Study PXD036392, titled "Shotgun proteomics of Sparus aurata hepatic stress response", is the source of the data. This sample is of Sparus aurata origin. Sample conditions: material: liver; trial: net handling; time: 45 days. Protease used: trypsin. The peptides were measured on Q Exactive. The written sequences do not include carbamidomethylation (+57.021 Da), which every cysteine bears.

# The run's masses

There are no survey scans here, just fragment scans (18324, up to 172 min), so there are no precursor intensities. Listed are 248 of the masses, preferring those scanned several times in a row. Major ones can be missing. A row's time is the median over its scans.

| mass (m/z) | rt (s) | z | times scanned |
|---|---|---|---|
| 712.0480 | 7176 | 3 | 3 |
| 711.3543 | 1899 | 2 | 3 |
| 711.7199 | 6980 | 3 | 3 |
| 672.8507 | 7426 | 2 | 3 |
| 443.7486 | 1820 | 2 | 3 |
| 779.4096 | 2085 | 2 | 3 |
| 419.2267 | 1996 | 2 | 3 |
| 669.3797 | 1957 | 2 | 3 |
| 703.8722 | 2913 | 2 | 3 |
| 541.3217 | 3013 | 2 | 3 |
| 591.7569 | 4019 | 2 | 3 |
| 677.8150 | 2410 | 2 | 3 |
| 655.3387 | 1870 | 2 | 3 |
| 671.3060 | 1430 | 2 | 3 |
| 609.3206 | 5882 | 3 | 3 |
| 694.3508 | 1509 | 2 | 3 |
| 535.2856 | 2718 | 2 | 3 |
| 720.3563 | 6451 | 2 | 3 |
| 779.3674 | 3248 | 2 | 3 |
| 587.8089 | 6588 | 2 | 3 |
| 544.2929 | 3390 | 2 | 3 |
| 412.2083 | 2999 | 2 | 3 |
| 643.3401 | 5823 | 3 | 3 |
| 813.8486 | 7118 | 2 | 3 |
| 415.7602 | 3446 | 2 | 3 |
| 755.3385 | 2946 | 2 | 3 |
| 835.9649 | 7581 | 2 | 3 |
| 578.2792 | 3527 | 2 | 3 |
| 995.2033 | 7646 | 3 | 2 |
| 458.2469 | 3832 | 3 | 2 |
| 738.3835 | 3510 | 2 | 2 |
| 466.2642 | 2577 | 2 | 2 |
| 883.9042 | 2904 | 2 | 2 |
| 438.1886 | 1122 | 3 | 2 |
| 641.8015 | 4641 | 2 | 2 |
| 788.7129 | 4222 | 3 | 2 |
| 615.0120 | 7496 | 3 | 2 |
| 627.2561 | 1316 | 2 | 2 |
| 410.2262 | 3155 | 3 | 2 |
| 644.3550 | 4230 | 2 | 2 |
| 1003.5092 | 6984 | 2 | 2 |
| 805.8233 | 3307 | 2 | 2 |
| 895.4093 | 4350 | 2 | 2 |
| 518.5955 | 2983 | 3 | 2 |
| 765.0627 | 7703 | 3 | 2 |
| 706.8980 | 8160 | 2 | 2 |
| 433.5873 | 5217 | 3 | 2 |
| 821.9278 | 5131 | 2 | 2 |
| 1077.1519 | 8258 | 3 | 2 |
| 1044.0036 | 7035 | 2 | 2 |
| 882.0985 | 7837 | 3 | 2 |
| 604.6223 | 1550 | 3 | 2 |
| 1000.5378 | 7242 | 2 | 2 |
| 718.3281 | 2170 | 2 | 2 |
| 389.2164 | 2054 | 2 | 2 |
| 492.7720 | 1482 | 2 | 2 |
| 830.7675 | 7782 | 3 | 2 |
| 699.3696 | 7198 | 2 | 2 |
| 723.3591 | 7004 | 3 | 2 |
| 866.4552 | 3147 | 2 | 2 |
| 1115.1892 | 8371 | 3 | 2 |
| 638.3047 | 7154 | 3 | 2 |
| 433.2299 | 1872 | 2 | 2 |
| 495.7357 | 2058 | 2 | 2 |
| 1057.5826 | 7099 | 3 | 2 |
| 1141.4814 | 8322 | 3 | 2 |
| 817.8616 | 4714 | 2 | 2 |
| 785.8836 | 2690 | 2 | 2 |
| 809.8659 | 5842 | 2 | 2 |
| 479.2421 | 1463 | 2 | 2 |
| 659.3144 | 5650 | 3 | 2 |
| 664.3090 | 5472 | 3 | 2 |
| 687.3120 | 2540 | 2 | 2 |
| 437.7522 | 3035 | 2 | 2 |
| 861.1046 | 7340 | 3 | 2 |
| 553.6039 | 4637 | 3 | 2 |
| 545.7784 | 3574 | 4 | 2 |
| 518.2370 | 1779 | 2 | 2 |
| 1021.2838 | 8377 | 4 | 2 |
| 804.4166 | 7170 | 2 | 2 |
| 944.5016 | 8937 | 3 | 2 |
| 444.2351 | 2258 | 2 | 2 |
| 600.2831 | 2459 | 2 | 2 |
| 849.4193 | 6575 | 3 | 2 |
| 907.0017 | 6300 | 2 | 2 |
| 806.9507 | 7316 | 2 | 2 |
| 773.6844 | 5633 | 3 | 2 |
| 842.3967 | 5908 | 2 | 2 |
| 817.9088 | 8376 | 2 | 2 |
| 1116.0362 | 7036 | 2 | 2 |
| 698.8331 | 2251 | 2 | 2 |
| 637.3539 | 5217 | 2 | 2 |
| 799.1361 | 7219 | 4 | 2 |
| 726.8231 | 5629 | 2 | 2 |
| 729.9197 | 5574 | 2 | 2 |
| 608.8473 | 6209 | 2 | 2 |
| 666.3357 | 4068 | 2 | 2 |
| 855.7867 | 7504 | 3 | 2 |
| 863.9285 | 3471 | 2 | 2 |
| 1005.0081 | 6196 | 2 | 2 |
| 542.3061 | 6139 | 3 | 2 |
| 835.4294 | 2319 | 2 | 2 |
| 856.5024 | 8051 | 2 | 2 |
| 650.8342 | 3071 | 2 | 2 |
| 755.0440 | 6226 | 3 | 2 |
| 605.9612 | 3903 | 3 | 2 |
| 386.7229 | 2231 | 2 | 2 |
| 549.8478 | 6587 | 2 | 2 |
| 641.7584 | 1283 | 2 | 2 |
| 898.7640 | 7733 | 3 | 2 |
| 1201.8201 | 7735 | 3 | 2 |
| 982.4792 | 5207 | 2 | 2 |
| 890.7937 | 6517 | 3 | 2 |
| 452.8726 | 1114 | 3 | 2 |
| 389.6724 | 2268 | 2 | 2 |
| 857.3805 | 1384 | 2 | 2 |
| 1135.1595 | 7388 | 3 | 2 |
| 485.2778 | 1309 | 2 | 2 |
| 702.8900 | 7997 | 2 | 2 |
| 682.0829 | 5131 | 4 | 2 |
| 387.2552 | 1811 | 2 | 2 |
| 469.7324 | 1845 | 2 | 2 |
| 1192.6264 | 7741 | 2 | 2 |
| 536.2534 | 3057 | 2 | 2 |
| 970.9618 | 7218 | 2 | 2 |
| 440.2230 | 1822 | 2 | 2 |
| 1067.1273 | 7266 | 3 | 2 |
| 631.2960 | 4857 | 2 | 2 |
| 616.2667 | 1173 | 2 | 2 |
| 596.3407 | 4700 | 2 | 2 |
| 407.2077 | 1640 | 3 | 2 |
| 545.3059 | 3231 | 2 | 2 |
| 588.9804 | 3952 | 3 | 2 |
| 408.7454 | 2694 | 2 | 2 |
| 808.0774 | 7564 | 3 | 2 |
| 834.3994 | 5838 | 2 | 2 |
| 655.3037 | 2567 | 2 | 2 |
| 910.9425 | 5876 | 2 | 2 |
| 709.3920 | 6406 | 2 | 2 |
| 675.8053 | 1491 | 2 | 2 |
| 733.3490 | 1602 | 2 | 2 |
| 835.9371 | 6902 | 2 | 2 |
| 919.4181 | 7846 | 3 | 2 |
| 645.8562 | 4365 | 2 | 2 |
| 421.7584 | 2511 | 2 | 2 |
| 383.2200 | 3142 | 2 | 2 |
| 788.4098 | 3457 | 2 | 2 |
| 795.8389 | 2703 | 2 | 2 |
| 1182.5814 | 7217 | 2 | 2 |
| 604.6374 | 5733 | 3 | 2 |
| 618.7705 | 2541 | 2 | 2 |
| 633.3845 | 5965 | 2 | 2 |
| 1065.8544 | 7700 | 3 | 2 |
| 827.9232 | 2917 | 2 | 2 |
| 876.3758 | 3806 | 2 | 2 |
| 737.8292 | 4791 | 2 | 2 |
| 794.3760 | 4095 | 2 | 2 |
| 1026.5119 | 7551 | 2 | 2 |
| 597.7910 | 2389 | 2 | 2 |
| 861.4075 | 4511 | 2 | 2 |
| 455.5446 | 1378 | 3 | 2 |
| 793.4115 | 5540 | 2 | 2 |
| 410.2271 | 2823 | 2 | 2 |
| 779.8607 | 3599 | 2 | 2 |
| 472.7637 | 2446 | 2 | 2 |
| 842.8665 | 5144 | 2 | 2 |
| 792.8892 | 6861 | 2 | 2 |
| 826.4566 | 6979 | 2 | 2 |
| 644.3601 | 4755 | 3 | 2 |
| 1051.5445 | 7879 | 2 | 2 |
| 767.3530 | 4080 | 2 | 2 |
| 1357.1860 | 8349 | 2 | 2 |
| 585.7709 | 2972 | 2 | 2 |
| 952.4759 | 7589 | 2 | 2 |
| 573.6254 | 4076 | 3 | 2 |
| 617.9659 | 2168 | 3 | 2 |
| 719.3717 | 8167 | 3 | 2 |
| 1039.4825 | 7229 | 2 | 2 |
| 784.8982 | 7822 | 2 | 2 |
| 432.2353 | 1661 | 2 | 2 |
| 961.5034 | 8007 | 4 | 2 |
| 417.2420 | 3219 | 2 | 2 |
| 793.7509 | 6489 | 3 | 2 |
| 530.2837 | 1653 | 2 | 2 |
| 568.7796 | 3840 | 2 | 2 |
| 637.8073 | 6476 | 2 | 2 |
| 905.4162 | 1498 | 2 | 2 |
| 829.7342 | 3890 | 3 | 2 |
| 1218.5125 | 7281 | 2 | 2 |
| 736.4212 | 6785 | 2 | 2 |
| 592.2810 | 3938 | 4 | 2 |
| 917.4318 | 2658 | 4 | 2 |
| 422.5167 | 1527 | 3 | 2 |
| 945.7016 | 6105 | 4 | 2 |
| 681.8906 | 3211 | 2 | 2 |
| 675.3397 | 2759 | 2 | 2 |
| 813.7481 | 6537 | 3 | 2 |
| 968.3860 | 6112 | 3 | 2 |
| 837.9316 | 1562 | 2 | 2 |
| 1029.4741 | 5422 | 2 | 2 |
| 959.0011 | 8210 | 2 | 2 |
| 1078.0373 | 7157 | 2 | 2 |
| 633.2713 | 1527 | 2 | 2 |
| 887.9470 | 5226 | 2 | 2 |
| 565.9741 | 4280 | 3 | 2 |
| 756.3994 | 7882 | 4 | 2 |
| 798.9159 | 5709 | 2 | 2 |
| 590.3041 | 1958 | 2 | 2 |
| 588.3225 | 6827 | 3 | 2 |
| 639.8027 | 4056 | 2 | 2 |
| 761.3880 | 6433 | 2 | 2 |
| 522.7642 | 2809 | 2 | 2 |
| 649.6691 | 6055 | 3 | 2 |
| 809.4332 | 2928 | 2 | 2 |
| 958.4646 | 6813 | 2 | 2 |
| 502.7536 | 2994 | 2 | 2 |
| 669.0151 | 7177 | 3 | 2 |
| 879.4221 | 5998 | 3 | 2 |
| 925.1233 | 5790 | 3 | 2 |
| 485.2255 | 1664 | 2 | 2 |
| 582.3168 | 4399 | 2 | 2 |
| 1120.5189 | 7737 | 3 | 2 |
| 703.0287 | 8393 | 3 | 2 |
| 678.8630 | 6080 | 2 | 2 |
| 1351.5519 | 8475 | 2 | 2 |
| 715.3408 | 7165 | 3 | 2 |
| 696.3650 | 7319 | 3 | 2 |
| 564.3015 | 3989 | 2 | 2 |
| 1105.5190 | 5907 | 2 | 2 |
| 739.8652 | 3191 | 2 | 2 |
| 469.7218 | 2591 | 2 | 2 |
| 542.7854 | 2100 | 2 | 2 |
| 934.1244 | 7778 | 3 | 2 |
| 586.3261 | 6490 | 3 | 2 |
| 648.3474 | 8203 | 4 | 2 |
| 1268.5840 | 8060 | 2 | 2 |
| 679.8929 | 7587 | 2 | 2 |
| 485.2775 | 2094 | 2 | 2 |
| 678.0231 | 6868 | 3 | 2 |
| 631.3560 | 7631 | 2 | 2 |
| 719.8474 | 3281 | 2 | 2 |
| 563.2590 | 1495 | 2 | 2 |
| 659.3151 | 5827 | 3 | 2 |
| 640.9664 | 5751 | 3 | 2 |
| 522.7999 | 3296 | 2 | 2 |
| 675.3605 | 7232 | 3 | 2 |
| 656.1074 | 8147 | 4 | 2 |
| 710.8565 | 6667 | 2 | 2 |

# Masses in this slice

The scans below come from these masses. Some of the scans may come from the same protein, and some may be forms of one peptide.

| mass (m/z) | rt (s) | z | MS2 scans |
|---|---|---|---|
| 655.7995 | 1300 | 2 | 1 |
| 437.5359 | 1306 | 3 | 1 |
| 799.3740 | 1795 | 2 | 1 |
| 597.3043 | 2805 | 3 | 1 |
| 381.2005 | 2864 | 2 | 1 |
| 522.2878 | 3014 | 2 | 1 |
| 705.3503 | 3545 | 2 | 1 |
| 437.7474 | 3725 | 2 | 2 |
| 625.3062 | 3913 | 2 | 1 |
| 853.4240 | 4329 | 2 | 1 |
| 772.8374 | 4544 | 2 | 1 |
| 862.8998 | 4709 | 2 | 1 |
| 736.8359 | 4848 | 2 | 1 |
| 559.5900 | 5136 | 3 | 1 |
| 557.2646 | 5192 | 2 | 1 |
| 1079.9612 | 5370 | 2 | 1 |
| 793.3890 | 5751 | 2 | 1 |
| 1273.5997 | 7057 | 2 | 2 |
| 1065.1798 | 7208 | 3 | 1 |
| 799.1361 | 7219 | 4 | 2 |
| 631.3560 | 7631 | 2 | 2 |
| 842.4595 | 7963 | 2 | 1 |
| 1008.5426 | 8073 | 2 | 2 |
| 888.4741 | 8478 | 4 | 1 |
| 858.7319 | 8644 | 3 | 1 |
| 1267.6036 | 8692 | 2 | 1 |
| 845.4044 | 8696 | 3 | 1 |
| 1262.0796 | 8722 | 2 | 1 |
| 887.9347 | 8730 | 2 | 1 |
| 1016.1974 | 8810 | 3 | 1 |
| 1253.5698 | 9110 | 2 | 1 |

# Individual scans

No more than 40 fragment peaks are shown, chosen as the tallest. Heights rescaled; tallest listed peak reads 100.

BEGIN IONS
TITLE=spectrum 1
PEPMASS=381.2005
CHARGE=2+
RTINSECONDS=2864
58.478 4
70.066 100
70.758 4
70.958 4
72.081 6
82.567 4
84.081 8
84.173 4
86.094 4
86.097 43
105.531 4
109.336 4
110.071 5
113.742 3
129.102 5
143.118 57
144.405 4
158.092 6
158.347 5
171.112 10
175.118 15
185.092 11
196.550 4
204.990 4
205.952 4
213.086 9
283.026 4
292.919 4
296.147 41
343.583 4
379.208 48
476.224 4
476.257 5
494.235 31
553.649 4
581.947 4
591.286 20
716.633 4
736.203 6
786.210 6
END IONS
Putative peptide: GLPDGFR
ID confidence: very likely, 95%
Peak labels: 175.118 = y1, 379.208 = y3, 494.235 = y4, 591.286 = y5, 296.147 = y5++, 171.112 = b2, 158.092 = y1-NH3, 476.224 = y4-H2O, 143.118 = a2, 185.092 = int PD-CO, 213.086 = int PD, 70.066 = imm P, 86.097 = imm L/I

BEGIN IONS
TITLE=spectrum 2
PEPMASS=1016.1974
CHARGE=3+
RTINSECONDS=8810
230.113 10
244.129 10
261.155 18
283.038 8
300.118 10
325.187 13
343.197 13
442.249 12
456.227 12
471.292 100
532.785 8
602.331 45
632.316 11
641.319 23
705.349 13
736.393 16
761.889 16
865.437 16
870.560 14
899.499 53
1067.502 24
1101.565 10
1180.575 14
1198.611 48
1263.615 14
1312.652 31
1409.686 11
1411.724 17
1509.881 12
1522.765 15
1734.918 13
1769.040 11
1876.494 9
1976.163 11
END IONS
Putative peptide: DGIHSLLESDLTQLLVNPSDPTVMPLNK
ID confidence: near certain, 99%
Peak labels: 261.155 = y2, 471.292 = y4, 602.331 = y5, 899.499 = y8, 1101.565 = y10, 1198.611 = y11, 1312.652 = y12, 1411.724 = y13, 736.393 = b7, 865.437 = b8, 1067.502 = b10, 1180.575 = b11, 641.319 = b12++, 1409.686 = b13, 705.349 = b13++, 1522.765 = b14, 761.889 = b14++, 1734.918 = b16, 244.129 = y2-NH3, 1263.615 = b12-H2O, 632.316 = b12-H2O++, 230.113 = int TQ, 300.118 = int PSD, 325.187 = int PLN, 343.197 = int LTQ, 456.227 = int MPLN

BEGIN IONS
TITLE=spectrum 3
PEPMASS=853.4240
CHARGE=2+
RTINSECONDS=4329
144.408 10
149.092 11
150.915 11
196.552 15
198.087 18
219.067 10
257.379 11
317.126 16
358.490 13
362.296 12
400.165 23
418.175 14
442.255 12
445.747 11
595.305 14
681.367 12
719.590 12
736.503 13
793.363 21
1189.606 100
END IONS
Putative peptide: MANTVPLSVFHCTTK
ID confidence: very likely, 90%
Peak labels: 793.363 = y6, 1189.606 = y10, 595.305 = y10++, 317.126 = b3, 418.175 = b4, 400.165 = b4-H2O, 681.367 = int PLSVFH

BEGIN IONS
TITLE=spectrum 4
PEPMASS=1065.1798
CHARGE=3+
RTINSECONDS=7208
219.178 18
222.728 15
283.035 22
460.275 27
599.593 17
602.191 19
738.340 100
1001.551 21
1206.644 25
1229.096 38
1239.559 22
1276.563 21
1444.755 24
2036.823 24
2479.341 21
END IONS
Putative peptide: LASDHVDPHLCDFLETHYLNEQVEAIK
ID confidence: toss-up, 60%
Peak labels: 460.275 = y4, 1206.644 = y10, 1444.755 = y12, 738.340 = b7

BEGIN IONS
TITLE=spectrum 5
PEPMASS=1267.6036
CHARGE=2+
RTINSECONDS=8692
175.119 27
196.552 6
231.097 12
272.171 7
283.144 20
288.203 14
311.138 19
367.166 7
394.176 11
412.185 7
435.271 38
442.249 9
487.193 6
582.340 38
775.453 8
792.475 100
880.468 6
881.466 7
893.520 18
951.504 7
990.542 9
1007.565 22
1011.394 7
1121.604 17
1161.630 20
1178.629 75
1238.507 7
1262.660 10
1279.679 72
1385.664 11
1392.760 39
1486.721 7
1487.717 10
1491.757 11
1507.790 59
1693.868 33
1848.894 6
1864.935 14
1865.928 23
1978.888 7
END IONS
Putative peptide: FYTEEGNWDLTGNNTPIFFIR
ID confidence: near certain, 99%
Peak labels: 175.119 = y1, 288.203 = y2, 435.271 = y3, 582.340 = y4, 792.475 = y6, 893.520 = y7, 1007.565 = y8, 1121.604 = y9, 1178.629 = y10, 1279.679 = y11, 1392.760 = y12, 1507.790 = y13, 1693.868 = y14, 1864.935 = y16, 311.138 = b2, 412.185 = b3, 775.453 = y6-NH3, 990.542 = y8-NH3, 1262.660 = y11-NH3, 394.176 = b3-H2O, 1238.507 = b10-NH3, 283.144 = a2, 231.097 = int TE, 487.193 = int EGNW, 1865.928 = y16 isotope

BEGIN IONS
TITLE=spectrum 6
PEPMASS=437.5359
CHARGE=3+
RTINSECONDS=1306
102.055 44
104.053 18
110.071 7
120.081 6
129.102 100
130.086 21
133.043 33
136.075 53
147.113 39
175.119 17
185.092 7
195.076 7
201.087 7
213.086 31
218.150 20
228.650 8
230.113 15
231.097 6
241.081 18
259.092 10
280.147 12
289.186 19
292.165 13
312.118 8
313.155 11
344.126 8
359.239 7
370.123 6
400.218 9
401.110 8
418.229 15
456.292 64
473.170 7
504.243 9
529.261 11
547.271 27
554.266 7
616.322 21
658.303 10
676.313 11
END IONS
Putative peptide: YKPDMEEEAAK
ID confidence: near certain, 99%
Peak labels: 147.113 = y1, 218.150 = y2, 289.186 = y3, 418.229 = y4, 547.271 = y5, 676.313 = y6, 292.165 = b2, 504.243 = b4, 129.102 = y1-H2O, 130.086 = y1-NH3, 400.218 = y4-H2O, 529.261 = y5-H2O, 658.303 = y6-H2O, 344.126 = int PDM, 473.170 = int PDME, 102.055 = imm E, 104.053 = imm M, 136.075 = imm Y

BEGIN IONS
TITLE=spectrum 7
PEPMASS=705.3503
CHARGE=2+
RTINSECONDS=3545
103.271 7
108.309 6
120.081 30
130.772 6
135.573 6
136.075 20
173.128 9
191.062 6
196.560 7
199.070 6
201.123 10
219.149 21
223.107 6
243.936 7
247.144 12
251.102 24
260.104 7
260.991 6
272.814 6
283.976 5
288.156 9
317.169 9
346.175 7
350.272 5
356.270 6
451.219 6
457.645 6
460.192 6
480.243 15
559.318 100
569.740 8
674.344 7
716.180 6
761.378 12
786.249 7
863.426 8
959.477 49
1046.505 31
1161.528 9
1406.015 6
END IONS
Putative peptide: YSISPTSDPSSLR
ID confidence: near certain, 99%
Peak labels: 559.318 = y5, 674.344 = y6, 761.378 = y7, 959.477 = y9, 480.243 = y9++, 1046.505 = y10, 251.102 = b2, 451.219 = b4, 346.175 = b3-H2O, 223.107 = a2, 173.128 = int SI-CO, 201.123 = int SI, 288.156 = int SIS, 136.075 = imm Y

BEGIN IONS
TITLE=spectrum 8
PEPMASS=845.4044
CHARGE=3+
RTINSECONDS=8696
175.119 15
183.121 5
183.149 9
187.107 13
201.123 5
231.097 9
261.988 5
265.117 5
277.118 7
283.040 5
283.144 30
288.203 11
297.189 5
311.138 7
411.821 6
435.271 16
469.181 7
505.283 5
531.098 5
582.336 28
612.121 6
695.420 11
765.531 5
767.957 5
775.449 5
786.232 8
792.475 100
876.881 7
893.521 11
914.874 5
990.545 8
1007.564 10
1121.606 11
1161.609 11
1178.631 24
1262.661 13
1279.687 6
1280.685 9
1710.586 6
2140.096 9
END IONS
Same neutral mass as scan 5, in a different charge state and at about the same time. The peaks in common include that scan's y3, y4, y6, y7, y8, y9, y10 and y11.
Putative peptide: FYTEEGNWDLTGNNTPIFFIR
ID confidence: near certain, 99%
Peak labels: 175.119 = y1, 288.203 = y2, 435.271 = y3, 582.336 = y4, 695.420 = y5, 792.475 = y6, 893.521 = y7, 1007.564 = y8, 1121.606 = y9, 1178.631 = y10, 1279.687 = y11, 311.138 = b2, 775.449 = y6-NH3, 990.545 = y8-NH3, 1161.609 = y10-NH3, 1262.661 = y11-NH3, 283.144 = a2, 231.097 = int TE, 265.117 = int YT, 505.283 = int PIFF, 1280.685 = y11 isotope

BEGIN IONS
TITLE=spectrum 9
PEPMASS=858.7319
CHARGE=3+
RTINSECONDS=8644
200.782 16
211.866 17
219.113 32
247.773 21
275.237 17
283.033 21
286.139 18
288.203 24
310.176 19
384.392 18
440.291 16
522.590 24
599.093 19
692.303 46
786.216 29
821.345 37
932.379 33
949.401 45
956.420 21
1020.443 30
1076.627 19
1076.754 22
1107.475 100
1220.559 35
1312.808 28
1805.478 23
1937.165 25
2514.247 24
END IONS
Putative peptide: YMQDGYVVLDGLLSAQECDELR
ID confidence: very likely, 90%
Peak labels: 288.203 = y2, 692.303 = y5, 821.345 = y6, 949.401 = y7, 1020.443 = y8, 1107.475 = y9, 1220.559 = y10, 956.420 = b8, 932.379 = y7-NH3, 286.139 = int LDG

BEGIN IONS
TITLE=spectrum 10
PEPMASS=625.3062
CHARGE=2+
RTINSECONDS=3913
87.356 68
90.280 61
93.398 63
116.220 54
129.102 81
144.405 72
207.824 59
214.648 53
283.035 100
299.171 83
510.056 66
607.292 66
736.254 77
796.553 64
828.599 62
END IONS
Putative peptide: ALNALCDGLM[+15.9949]R
ID confidence: toss-up, 60%
Peak labels: 607.292 = y5, 299.171 = b3

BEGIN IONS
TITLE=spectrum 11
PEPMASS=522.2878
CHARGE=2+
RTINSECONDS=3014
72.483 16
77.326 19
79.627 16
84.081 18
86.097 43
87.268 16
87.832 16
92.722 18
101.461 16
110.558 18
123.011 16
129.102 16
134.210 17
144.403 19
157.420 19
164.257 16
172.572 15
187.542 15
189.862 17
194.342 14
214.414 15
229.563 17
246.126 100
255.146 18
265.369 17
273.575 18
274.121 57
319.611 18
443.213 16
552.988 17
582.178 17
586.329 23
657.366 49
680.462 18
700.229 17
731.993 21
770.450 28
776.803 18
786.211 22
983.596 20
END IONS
Putative peptide: CLIATGGVPR
ID confidence: very likely, 90%
Peak labels: 586.329 = y6, 657.366 = y7, 770.450 = y8, 274.121 = b2, 255.146 = y2-NH3, 246.126 = a2, 86.097 = imm L/I

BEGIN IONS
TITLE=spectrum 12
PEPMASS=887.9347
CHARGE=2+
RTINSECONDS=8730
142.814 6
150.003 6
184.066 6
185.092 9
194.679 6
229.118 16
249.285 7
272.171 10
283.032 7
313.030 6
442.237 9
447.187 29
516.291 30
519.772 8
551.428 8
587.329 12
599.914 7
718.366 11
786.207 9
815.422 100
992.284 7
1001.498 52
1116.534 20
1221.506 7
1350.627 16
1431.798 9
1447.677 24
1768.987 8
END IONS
Putative peptide: LDVPSFDWPMAPFPR
ID confidence: near certain, 99%
Peak labels: 272.171 = y2, 516.291 = y4, 587.329 = y5, 718.366 = y6, 815.422 = y7, 1001.498 = y8, 1116.534 = y9, 1350.627 = y11, 1447.677 = y12, 229.118 = b2, 185.092 = int PS, 447.187 = int PSFD

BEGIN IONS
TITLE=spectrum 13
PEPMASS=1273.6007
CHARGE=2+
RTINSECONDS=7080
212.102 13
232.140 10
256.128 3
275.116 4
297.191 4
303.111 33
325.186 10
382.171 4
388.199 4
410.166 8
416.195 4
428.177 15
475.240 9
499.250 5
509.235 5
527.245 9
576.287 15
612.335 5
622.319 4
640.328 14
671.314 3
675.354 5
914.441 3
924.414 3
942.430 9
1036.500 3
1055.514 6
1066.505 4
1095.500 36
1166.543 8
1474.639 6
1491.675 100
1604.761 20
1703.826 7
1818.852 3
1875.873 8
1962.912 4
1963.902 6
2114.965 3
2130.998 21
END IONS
Putative peptide: AACLPASGDVLPNNAPCYVTGWGR
ID confidence: near certain, 99%
Peak labels: 232.140 = y2, 475.240 = y4, 576.287 = y5, 675.354 = y6, 1095.500 = y9, 1166.543 = y10, 1491.675 = y13, 1604.761 = y14, 1703.826 = y15, 1818.852 = y16, 1875.873 = y17, 1962.912 = y18, 2130.998 = y20, 303.111 = b3, 416.195 = b4, 671.314 = b7, 942.430 = b10, 1055.514 = b11, 1474.639 = y13-NH3, 924.414 = b10-H2O, 275.116 = a3, 388.199 = a4, 914.441 = a10, 212.102 = int PN, 256.128 = int PAS, 325.186 = int LPN, 428.177 = int PASGD, 527.245 = int PASGDV, 1963.902 = y18 isotope

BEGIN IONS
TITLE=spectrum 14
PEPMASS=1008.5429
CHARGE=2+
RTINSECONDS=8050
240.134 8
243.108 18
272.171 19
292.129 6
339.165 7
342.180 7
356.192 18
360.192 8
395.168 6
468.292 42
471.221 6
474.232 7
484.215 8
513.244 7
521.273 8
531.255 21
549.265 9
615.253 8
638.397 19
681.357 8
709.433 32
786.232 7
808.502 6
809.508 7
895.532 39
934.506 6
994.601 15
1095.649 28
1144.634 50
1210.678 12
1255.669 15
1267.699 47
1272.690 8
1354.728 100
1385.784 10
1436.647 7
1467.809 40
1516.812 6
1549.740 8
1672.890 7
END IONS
Putative peptide: GSLSGFISGDTVSVAGLPVPR
ID confidence: near certain, 99%
Peak labels: 272.171 = y2, 468.292 = y4, 638.397 = y6, 709.433 = y7, 808.502 = y8, 895.532 = y9, 994.601 = y10, 1095.649 = y11, 1210.678 = y12, 1267.699 = y13, 1354.728 = y14, 1467.809 = y15, 549.265 = b6, 240.134 = b3-H2O, 531.255 = b6-H2O, 521.273 = a6, 292.129 = int SGF

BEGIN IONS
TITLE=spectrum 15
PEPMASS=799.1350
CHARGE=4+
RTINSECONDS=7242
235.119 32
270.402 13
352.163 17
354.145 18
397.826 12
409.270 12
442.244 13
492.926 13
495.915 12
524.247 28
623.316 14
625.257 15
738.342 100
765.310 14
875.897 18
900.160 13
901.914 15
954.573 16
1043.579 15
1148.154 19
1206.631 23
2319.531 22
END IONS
Putative peptide: LASDHVDPHLCDFLETHYLNEQVEAIK
ID confidence: toss-up, 60%
Peak labels: 1043.579 = y9, 1206.631 = y10, 524.247 = b5, 623.316 = b6, 738.342 = b7, 352.163 = int DHV

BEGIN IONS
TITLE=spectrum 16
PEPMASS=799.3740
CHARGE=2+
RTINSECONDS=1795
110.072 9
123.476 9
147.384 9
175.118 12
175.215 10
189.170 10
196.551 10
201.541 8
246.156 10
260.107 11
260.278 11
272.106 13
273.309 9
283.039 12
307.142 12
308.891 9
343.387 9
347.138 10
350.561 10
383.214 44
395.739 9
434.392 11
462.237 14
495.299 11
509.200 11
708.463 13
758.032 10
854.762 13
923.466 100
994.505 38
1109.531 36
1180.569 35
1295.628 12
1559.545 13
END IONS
Putative peptide: not identified

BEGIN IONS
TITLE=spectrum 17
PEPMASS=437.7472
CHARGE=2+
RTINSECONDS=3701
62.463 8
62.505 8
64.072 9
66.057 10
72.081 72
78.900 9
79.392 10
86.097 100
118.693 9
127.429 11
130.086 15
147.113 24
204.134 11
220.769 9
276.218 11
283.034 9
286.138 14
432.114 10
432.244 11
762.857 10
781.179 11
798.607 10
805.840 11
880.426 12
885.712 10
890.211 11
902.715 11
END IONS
Putative peptide: unidentified

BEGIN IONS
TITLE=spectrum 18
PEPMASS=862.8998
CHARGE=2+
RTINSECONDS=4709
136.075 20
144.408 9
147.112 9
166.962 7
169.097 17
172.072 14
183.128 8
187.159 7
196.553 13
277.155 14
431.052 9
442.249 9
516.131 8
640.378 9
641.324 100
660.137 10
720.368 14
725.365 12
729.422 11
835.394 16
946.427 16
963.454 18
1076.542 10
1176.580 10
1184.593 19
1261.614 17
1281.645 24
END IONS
Putative peptide: GNYENALQDACQTIK
ID confidence: near certain, 99%
Peak labels: 147.112 = y1, 720.368 = y6, 835.394 = y7, 963.454 = y8, 1076.542 = y9, 1261.614 = y11, 172.072 = b2, 946.427 = y8-NH3, 136.075 = imm Y

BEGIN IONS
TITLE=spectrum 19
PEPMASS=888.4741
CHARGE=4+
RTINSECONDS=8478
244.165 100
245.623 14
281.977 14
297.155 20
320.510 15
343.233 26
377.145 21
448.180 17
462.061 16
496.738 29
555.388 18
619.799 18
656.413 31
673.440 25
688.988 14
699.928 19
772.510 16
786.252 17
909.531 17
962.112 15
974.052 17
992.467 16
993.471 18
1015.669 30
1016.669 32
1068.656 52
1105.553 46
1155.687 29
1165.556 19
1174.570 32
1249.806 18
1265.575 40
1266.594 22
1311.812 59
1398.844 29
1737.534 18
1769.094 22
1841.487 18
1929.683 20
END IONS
Putative peptide: EIPATLIHEDDLCVAFNDVSPQAPIHILVVPK
ID confidence: toss-up, 60%
Peak labels: 244.165 = y2, 343.233 = y3, 555.388 = y5, 1015.669 = y9, 1311.812 = y12, 656.413 = y12++, 1398.844 = y13, 699.928 = y13++, 297.155 = int PQA, 377.145 = int FND, 448.180 = int AFND, 673.440 = int PIHILV, 1016.669 = y9 isotope

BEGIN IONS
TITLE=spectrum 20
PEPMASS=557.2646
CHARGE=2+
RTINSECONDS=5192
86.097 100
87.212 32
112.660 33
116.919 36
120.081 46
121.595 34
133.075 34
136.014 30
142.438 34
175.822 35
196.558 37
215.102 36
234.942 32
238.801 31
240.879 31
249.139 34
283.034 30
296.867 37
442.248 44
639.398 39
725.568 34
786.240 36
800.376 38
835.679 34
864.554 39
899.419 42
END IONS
Putative peptide: VDADDFLYR
ID confidence: toss-up, 60%
Peak labels: 899.419 = y7, 215.102 = b2, 86.097 = imm L/I, 120.081 = imm F

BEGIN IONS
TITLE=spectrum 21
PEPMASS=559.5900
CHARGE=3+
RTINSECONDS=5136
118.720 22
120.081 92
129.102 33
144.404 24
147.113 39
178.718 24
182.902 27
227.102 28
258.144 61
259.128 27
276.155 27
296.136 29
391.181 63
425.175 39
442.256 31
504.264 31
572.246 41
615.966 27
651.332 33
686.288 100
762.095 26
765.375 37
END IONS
Putative peptide: SAHEFNPENFLDEK
ID confidence: near certain, 99%
Peak labels: 147.113 = y1, 276.155 = y2, 391.181 = y3, 504.264 = y4, 651.332 = y5, 765.375 = y6, 296.136 = b3, 425.175 = b4, 572.246 = b5, 686.288 = b6, 129.102 = y1-H2O, 258.144 = y2-H2O, 259.128 = y2-NH3, 227.102 = int PE, 120.081 = imm F

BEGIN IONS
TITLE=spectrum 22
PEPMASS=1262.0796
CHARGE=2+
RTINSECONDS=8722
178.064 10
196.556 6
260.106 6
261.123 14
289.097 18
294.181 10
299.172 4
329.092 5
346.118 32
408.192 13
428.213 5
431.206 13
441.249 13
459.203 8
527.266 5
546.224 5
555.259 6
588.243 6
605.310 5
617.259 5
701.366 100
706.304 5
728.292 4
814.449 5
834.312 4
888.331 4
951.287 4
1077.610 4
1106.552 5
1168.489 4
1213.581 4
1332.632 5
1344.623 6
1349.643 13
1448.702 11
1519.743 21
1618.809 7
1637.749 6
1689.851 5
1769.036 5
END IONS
Putative peptide: CQGLEMDAVAVNEEYIPYFFK
ID confidence: near certain, 99%
Peak labels: 294.181 = y2, 441.249 = y3, 701.366 = y5, 814.449 = y6, 1106.552 = y8, 1349.643 = y10, 1448.702 = y11, 1519.743 = y12, 1618.809 = y13, 1689.851 = y14, 289.097 = b2, 346.118 = b3, 459.203 = b4, 588.243 = b5, 834.312 = b7, 329.092 = b3-NH3, 431.206 = a4, 261.123 = int PY, 299.172 = int QGL, 408.192 = int PYF, 428.213 = int QGLE, 555.259 = int PYFF

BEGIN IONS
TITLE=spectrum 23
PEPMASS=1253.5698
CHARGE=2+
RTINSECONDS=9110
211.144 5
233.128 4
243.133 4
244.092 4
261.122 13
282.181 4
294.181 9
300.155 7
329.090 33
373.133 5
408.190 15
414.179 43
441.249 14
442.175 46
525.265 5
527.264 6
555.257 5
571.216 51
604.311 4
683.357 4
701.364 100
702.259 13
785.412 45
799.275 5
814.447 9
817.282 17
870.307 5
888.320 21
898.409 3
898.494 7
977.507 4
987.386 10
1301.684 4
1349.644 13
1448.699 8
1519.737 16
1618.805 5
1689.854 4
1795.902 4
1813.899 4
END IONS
Compared with scan 22, this peptide measures about 17.02 Da lighter. Recurring here: scan 22's y3, y5, y6, y10, y11, y12, y13 and y14. Moved by the same mass: scan 22's b3 to 329.090, b4 to 442.175, b5 to 571.216, b7 to 817.282.
Putative peptide: CQ[-17.0265]GLEMDAVAVNEEYIPYFFK
ID confidence: likely, 75%
Peak labels: 294.181 = y2, 441.249 = y3, 604.311 = y4, 701.364 = y5, 814.447 = y6, 977.507 = y7, 1349.644 = y10, 1448.699 = y11, 1519.737 = y12, 1618.805 = y13, 1689.854 = y14, 329.090 = b3, 442.175 = b4, 571.216 = b5, 702.259 = b6, 817.282 = b7, 888.320 = b8, 987.386 = b9, 799.275 = b7-H2O, 870.307 = b8-H2O, 414.179 = a4, 211.144 = int IP, 233.128 = int PY-CO, 243.133 = int LE, 244.092 = int NE, 261.122 = int PY, 300.155 = int GLE, 373.133 = int NEE, 408.190 = int PYF, 555.257 = int PYFF

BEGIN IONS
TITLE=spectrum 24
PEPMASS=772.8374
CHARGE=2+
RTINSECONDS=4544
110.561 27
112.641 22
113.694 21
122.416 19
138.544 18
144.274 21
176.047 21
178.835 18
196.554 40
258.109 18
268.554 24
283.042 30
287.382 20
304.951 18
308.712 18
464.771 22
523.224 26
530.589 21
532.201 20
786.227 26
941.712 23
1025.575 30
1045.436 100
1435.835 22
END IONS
Putative peptide: EAGLEPDTFYCSR
ID confidence: toss-up, 60%
Peak labels: 1045.436 = y8, 523.224 = y8++, 258.109 = b3

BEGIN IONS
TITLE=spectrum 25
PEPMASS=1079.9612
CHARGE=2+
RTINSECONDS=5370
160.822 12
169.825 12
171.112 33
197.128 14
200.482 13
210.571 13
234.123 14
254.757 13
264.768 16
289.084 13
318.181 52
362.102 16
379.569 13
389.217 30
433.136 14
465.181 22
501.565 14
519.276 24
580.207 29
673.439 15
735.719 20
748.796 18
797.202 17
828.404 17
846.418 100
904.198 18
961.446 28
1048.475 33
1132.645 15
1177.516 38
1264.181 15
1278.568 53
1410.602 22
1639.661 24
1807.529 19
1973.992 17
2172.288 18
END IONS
Putative peptide: AVFAMDDMTESDPTETEAAK
ID confidence: near certain, 99%
Peak labels: 519.276 = y5, 846.418 = y8, 961.446 = y9, 1048.475 = y10, 1177.516 = y11, 1278.568 = y12, 1639.661 = y15, 171.112 = b2, 318.181 = b3, 389.217 = b4, 828.404 = y8-H2O, 362.102 = int MDD, 433.136 = int AMDD, 465.181 = int FAMD

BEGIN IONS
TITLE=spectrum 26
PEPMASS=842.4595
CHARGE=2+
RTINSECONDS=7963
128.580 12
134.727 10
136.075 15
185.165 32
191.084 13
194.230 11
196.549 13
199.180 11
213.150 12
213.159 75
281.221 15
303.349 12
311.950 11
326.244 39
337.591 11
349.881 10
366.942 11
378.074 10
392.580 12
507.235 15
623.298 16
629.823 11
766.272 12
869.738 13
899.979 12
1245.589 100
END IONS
Putative peptide: VLLLPGLNLEDCATR
ID confidence: very likely, 90%
Peak labels: 507.235 = y4, 1245.589 = y11, 623.298 = y11++, 213.159 = b2, 326.244 = b3, 185.165 = a2

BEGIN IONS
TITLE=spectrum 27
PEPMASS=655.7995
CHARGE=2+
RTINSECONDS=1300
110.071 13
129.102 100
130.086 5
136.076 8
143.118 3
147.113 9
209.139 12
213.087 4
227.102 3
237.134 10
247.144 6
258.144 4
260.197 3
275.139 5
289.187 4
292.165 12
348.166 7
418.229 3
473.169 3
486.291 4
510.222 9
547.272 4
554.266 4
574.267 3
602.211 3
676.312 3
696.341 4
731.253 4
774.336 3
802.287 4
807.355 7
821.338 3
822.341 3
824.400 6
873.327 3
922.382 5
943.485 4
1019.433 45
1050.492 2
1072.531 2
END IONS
Same neutral mass as scan 6, at another charge and at about the same time. Recurring here: scan 6's b2, y1, y3, y4, y5 and y6.
Putative peptide: YKPDMEEEAAK
ID confidence: near certain, 99%
Peak labels: 147.113 = y1, 289.187 = y3, 418.229 = y4, 547.272 = y5, 676.312 = y6, 807.355 = y7, 922.382 = y8, 1019.433 = y9, 510.222 = y9++, 574.267 = y10++, 292.165 = b2, 129.102 = y1-H2O, 130.086 = y1-NH3, 275.139 = b2-NH3, 473.169 = int PDME, 602.211 = int PDMEE, 731.253 = int PDMEEE, 136.076 = imm Y

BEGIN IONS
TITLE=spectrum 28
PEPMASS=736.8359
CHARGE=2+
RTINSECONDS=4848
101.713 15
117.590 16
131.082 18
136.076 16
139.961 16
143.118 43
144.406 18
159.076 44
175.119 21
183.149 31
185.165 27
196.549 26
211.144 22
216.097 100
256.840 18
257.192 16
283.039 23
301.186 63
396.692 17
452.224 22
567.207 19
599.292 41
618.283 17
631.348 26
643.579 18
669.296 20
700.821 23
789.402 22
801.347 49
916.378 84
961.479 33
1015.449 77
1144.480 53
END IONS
Putative peptide: SAGLEVDSDFGGYR
ID confidence: near certain, 99%
Peak labels: 175.119 = y1, 452.224 = y4, 599.292 = y5, 801.347 = y7, 916.378 = y8, 1015.449 = y9, 1144.480 = y10, 159.076 = b2, 216.097 = b3, 131.082 = a2, 136.076 = imm Y

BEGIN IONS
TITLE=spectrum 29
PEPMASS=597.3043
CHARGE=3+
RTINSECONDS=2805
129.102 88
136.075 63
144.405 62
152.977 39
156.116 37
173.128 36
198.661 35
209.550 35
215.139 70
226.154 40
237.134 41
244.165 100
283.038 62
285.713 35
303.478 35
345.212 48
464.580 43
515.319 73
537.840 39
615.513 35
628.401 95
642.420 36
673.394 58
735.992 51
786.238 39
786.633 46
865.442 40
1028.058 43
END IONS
Putative peptide: EKEDPQNGTYIGLTPK
ID confidence: very likely, 90%
Peak labels: 244.165 = y2, 345.212 = y3, 515.319 = y5, 628.401 = y6, 129.102 = y1-H2O, 226.154 = y2-H2O, 136.075 = imm Y

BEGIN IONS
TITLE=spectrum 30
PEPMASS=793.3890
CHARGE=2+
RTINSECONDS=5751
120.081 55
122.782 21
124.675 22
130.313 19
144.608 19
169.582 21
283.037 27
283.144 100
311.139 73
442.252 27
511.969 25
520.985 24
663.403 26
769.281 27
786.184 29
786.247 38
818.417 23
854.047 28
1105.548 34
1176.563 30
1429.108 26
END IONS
Putative peptide: FYVADTASEALEAAK
ID confidence: very likely, 90%
Peak labels: 818.417 = y8, 1105.548 = y11, 1176.563 = y12, 311.139 = b2, 283.144 = a2, 120.081 = imm F

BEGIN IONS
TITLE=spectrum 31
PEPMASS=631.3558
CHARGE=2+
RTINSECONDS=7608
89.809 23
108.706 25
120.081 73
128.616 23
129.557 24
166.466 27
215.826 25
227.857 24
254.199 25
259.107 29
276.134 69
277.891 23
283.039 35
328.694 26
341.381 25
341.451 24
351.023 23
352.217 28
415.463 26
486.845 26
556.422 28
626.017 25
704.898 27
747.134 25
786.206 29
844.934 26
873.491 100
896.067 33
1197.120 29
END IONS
Putative peptide: no reliable match

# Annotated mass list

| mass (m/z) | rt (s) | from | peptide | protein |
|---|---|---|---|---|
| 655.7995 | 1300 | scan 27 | YKPDMEEEAAK | PSMB7 |
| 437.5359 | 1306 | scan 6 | YKPDMEEEAAK | PSMB7 |
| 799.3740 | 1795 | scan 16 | no label | - |
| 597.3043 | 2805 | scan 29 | EKEDPQNGTYIGLTPK | Lysosome membrane protein 2-like (A0A671V3F1) |
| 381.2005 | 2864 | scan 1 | GLPDGFR | CAT |
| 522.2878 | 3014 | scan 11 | CLIATGGVPR | AIFM1 |
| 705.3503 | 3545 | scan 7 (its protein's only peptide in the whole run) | YSISPTSDPSSLR | Uncharacterized LOC115595801 (A0A671WA99) (rests on one peptide) |
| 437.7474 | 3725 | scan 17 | no label | - |
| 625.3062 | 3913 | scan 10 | ALNALCDGLM[+15.9949]R (uncertain) | ECH, if the peptide is right |
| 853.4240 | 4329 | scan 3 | MANTVPLSVFHCTTK | Cytochrome P450, family 2, subfamily X, polypeptide 9 (A0A671VJ39) |
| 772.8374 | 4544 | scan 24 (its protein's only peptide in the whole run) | EAGLEPDTFYCSR (uncertain) | alanine transaminase (A0A671Y7B2), if the peptide is right (rests on one peptide) |
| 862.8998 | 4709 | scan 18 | GNYENALQDACQTIK | STIP1 |
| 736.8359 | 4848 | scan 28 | SAGLEVDSDFGGYR | AIFM1 |
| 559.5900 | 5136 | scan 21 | SAHEFNPENFLDEK | Cytochrome P450, family 2, subfamily X, polypeptide 9 (A0A671VJ39) |
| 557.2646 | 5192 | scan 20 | VDADDFLYR (uncertain) | ACOT11, if the peptide is right |
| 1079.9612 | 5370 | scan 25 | AVFAMDDMTESDPTETEAAK | SUCLG2 |
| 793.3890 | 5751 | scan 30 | FYVADTASEALEAAK | SUCLG2 |
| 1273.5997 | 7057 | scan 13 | AACLPASGDVLPNNAPCYVTGWGR | pancreatic elastase II (A0A671X997) |
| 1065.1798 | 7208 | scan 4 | LASDHVDPHLCDFLETHYLNEQVEAIK (uncertain) | Ferritin (A0A671X9N9), if the peptide is right |
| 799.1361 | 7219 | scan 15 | LASDHVDPHLCDFLETHYLNEQVEAIK (uncertain) | Ferritin (A0A671X9N9), if the peptide is right |
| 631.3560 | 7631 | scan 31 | no label | - |
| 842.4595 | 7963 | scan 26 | VLLLPGLNLEDCATR | MST1 |
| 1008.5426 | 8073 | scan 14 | GSLSGFISGDTVSVAGLPVPR | napsa |
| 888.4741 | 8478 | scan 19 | EIPATLIHEDDLCVAFNDVSPQAPIHILVVPK (uncertain) | hint1, if the peptide is right |
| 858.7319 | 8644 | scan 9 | YMQDGYVVLDGLLSAQECDELR | PHYHD1 |
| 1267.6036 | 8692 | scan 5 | FYTEEGNWDLTGNNTPIFFIR | CAT |
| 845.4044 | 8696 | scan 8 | FYTEEGNWDLTGNNTPIFFIR | CAT |
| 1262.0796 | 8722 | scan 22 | CQGLEMDAVAVNEEYIPYFFK | hpxa |
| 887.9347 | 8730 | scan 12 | LDVPSFDWPMAPFPR | ABAT |
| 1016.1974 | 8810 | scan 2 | DGIHSLLESDLTQLLVNPSDPTVMPLNK | FASN |
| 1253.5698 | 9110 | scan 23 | CQ[-17.0265]GLEMDAVAVNEEYIPYFFK (uncertain) | hpxa, if the peptide is right |

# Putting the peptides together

- Scans 1, 5 and 8: 2 peptides of Catalase (CAT, M9P0A8). These scans cover residues 136-156 and 204-210 of its 529 residues.
- Scans 3 and 21: 2 peptides of Cytochrome P450, family 2, subfamily X, polypeptide 9 (LOC115586055, A0A671VJ39). These scans cover residues 363-377 and 408-421 of its 494 residues.
- Scans 11 and 28: 2 peptides of Apoptosis-inducing factor 1, mitochondrial (AIFM1, A0A671W916). These scans cover residues 461-470 and 614-627 of its 816 residues.
- Scans 25 and 30: 2 peptides of Succinate--CoA ligase [GDP-forming] subunit beta, mitochondrial (SUCLG2, A0A671V0Y0). These scans cover residues 81-95 and 294-313 of its 453 residues.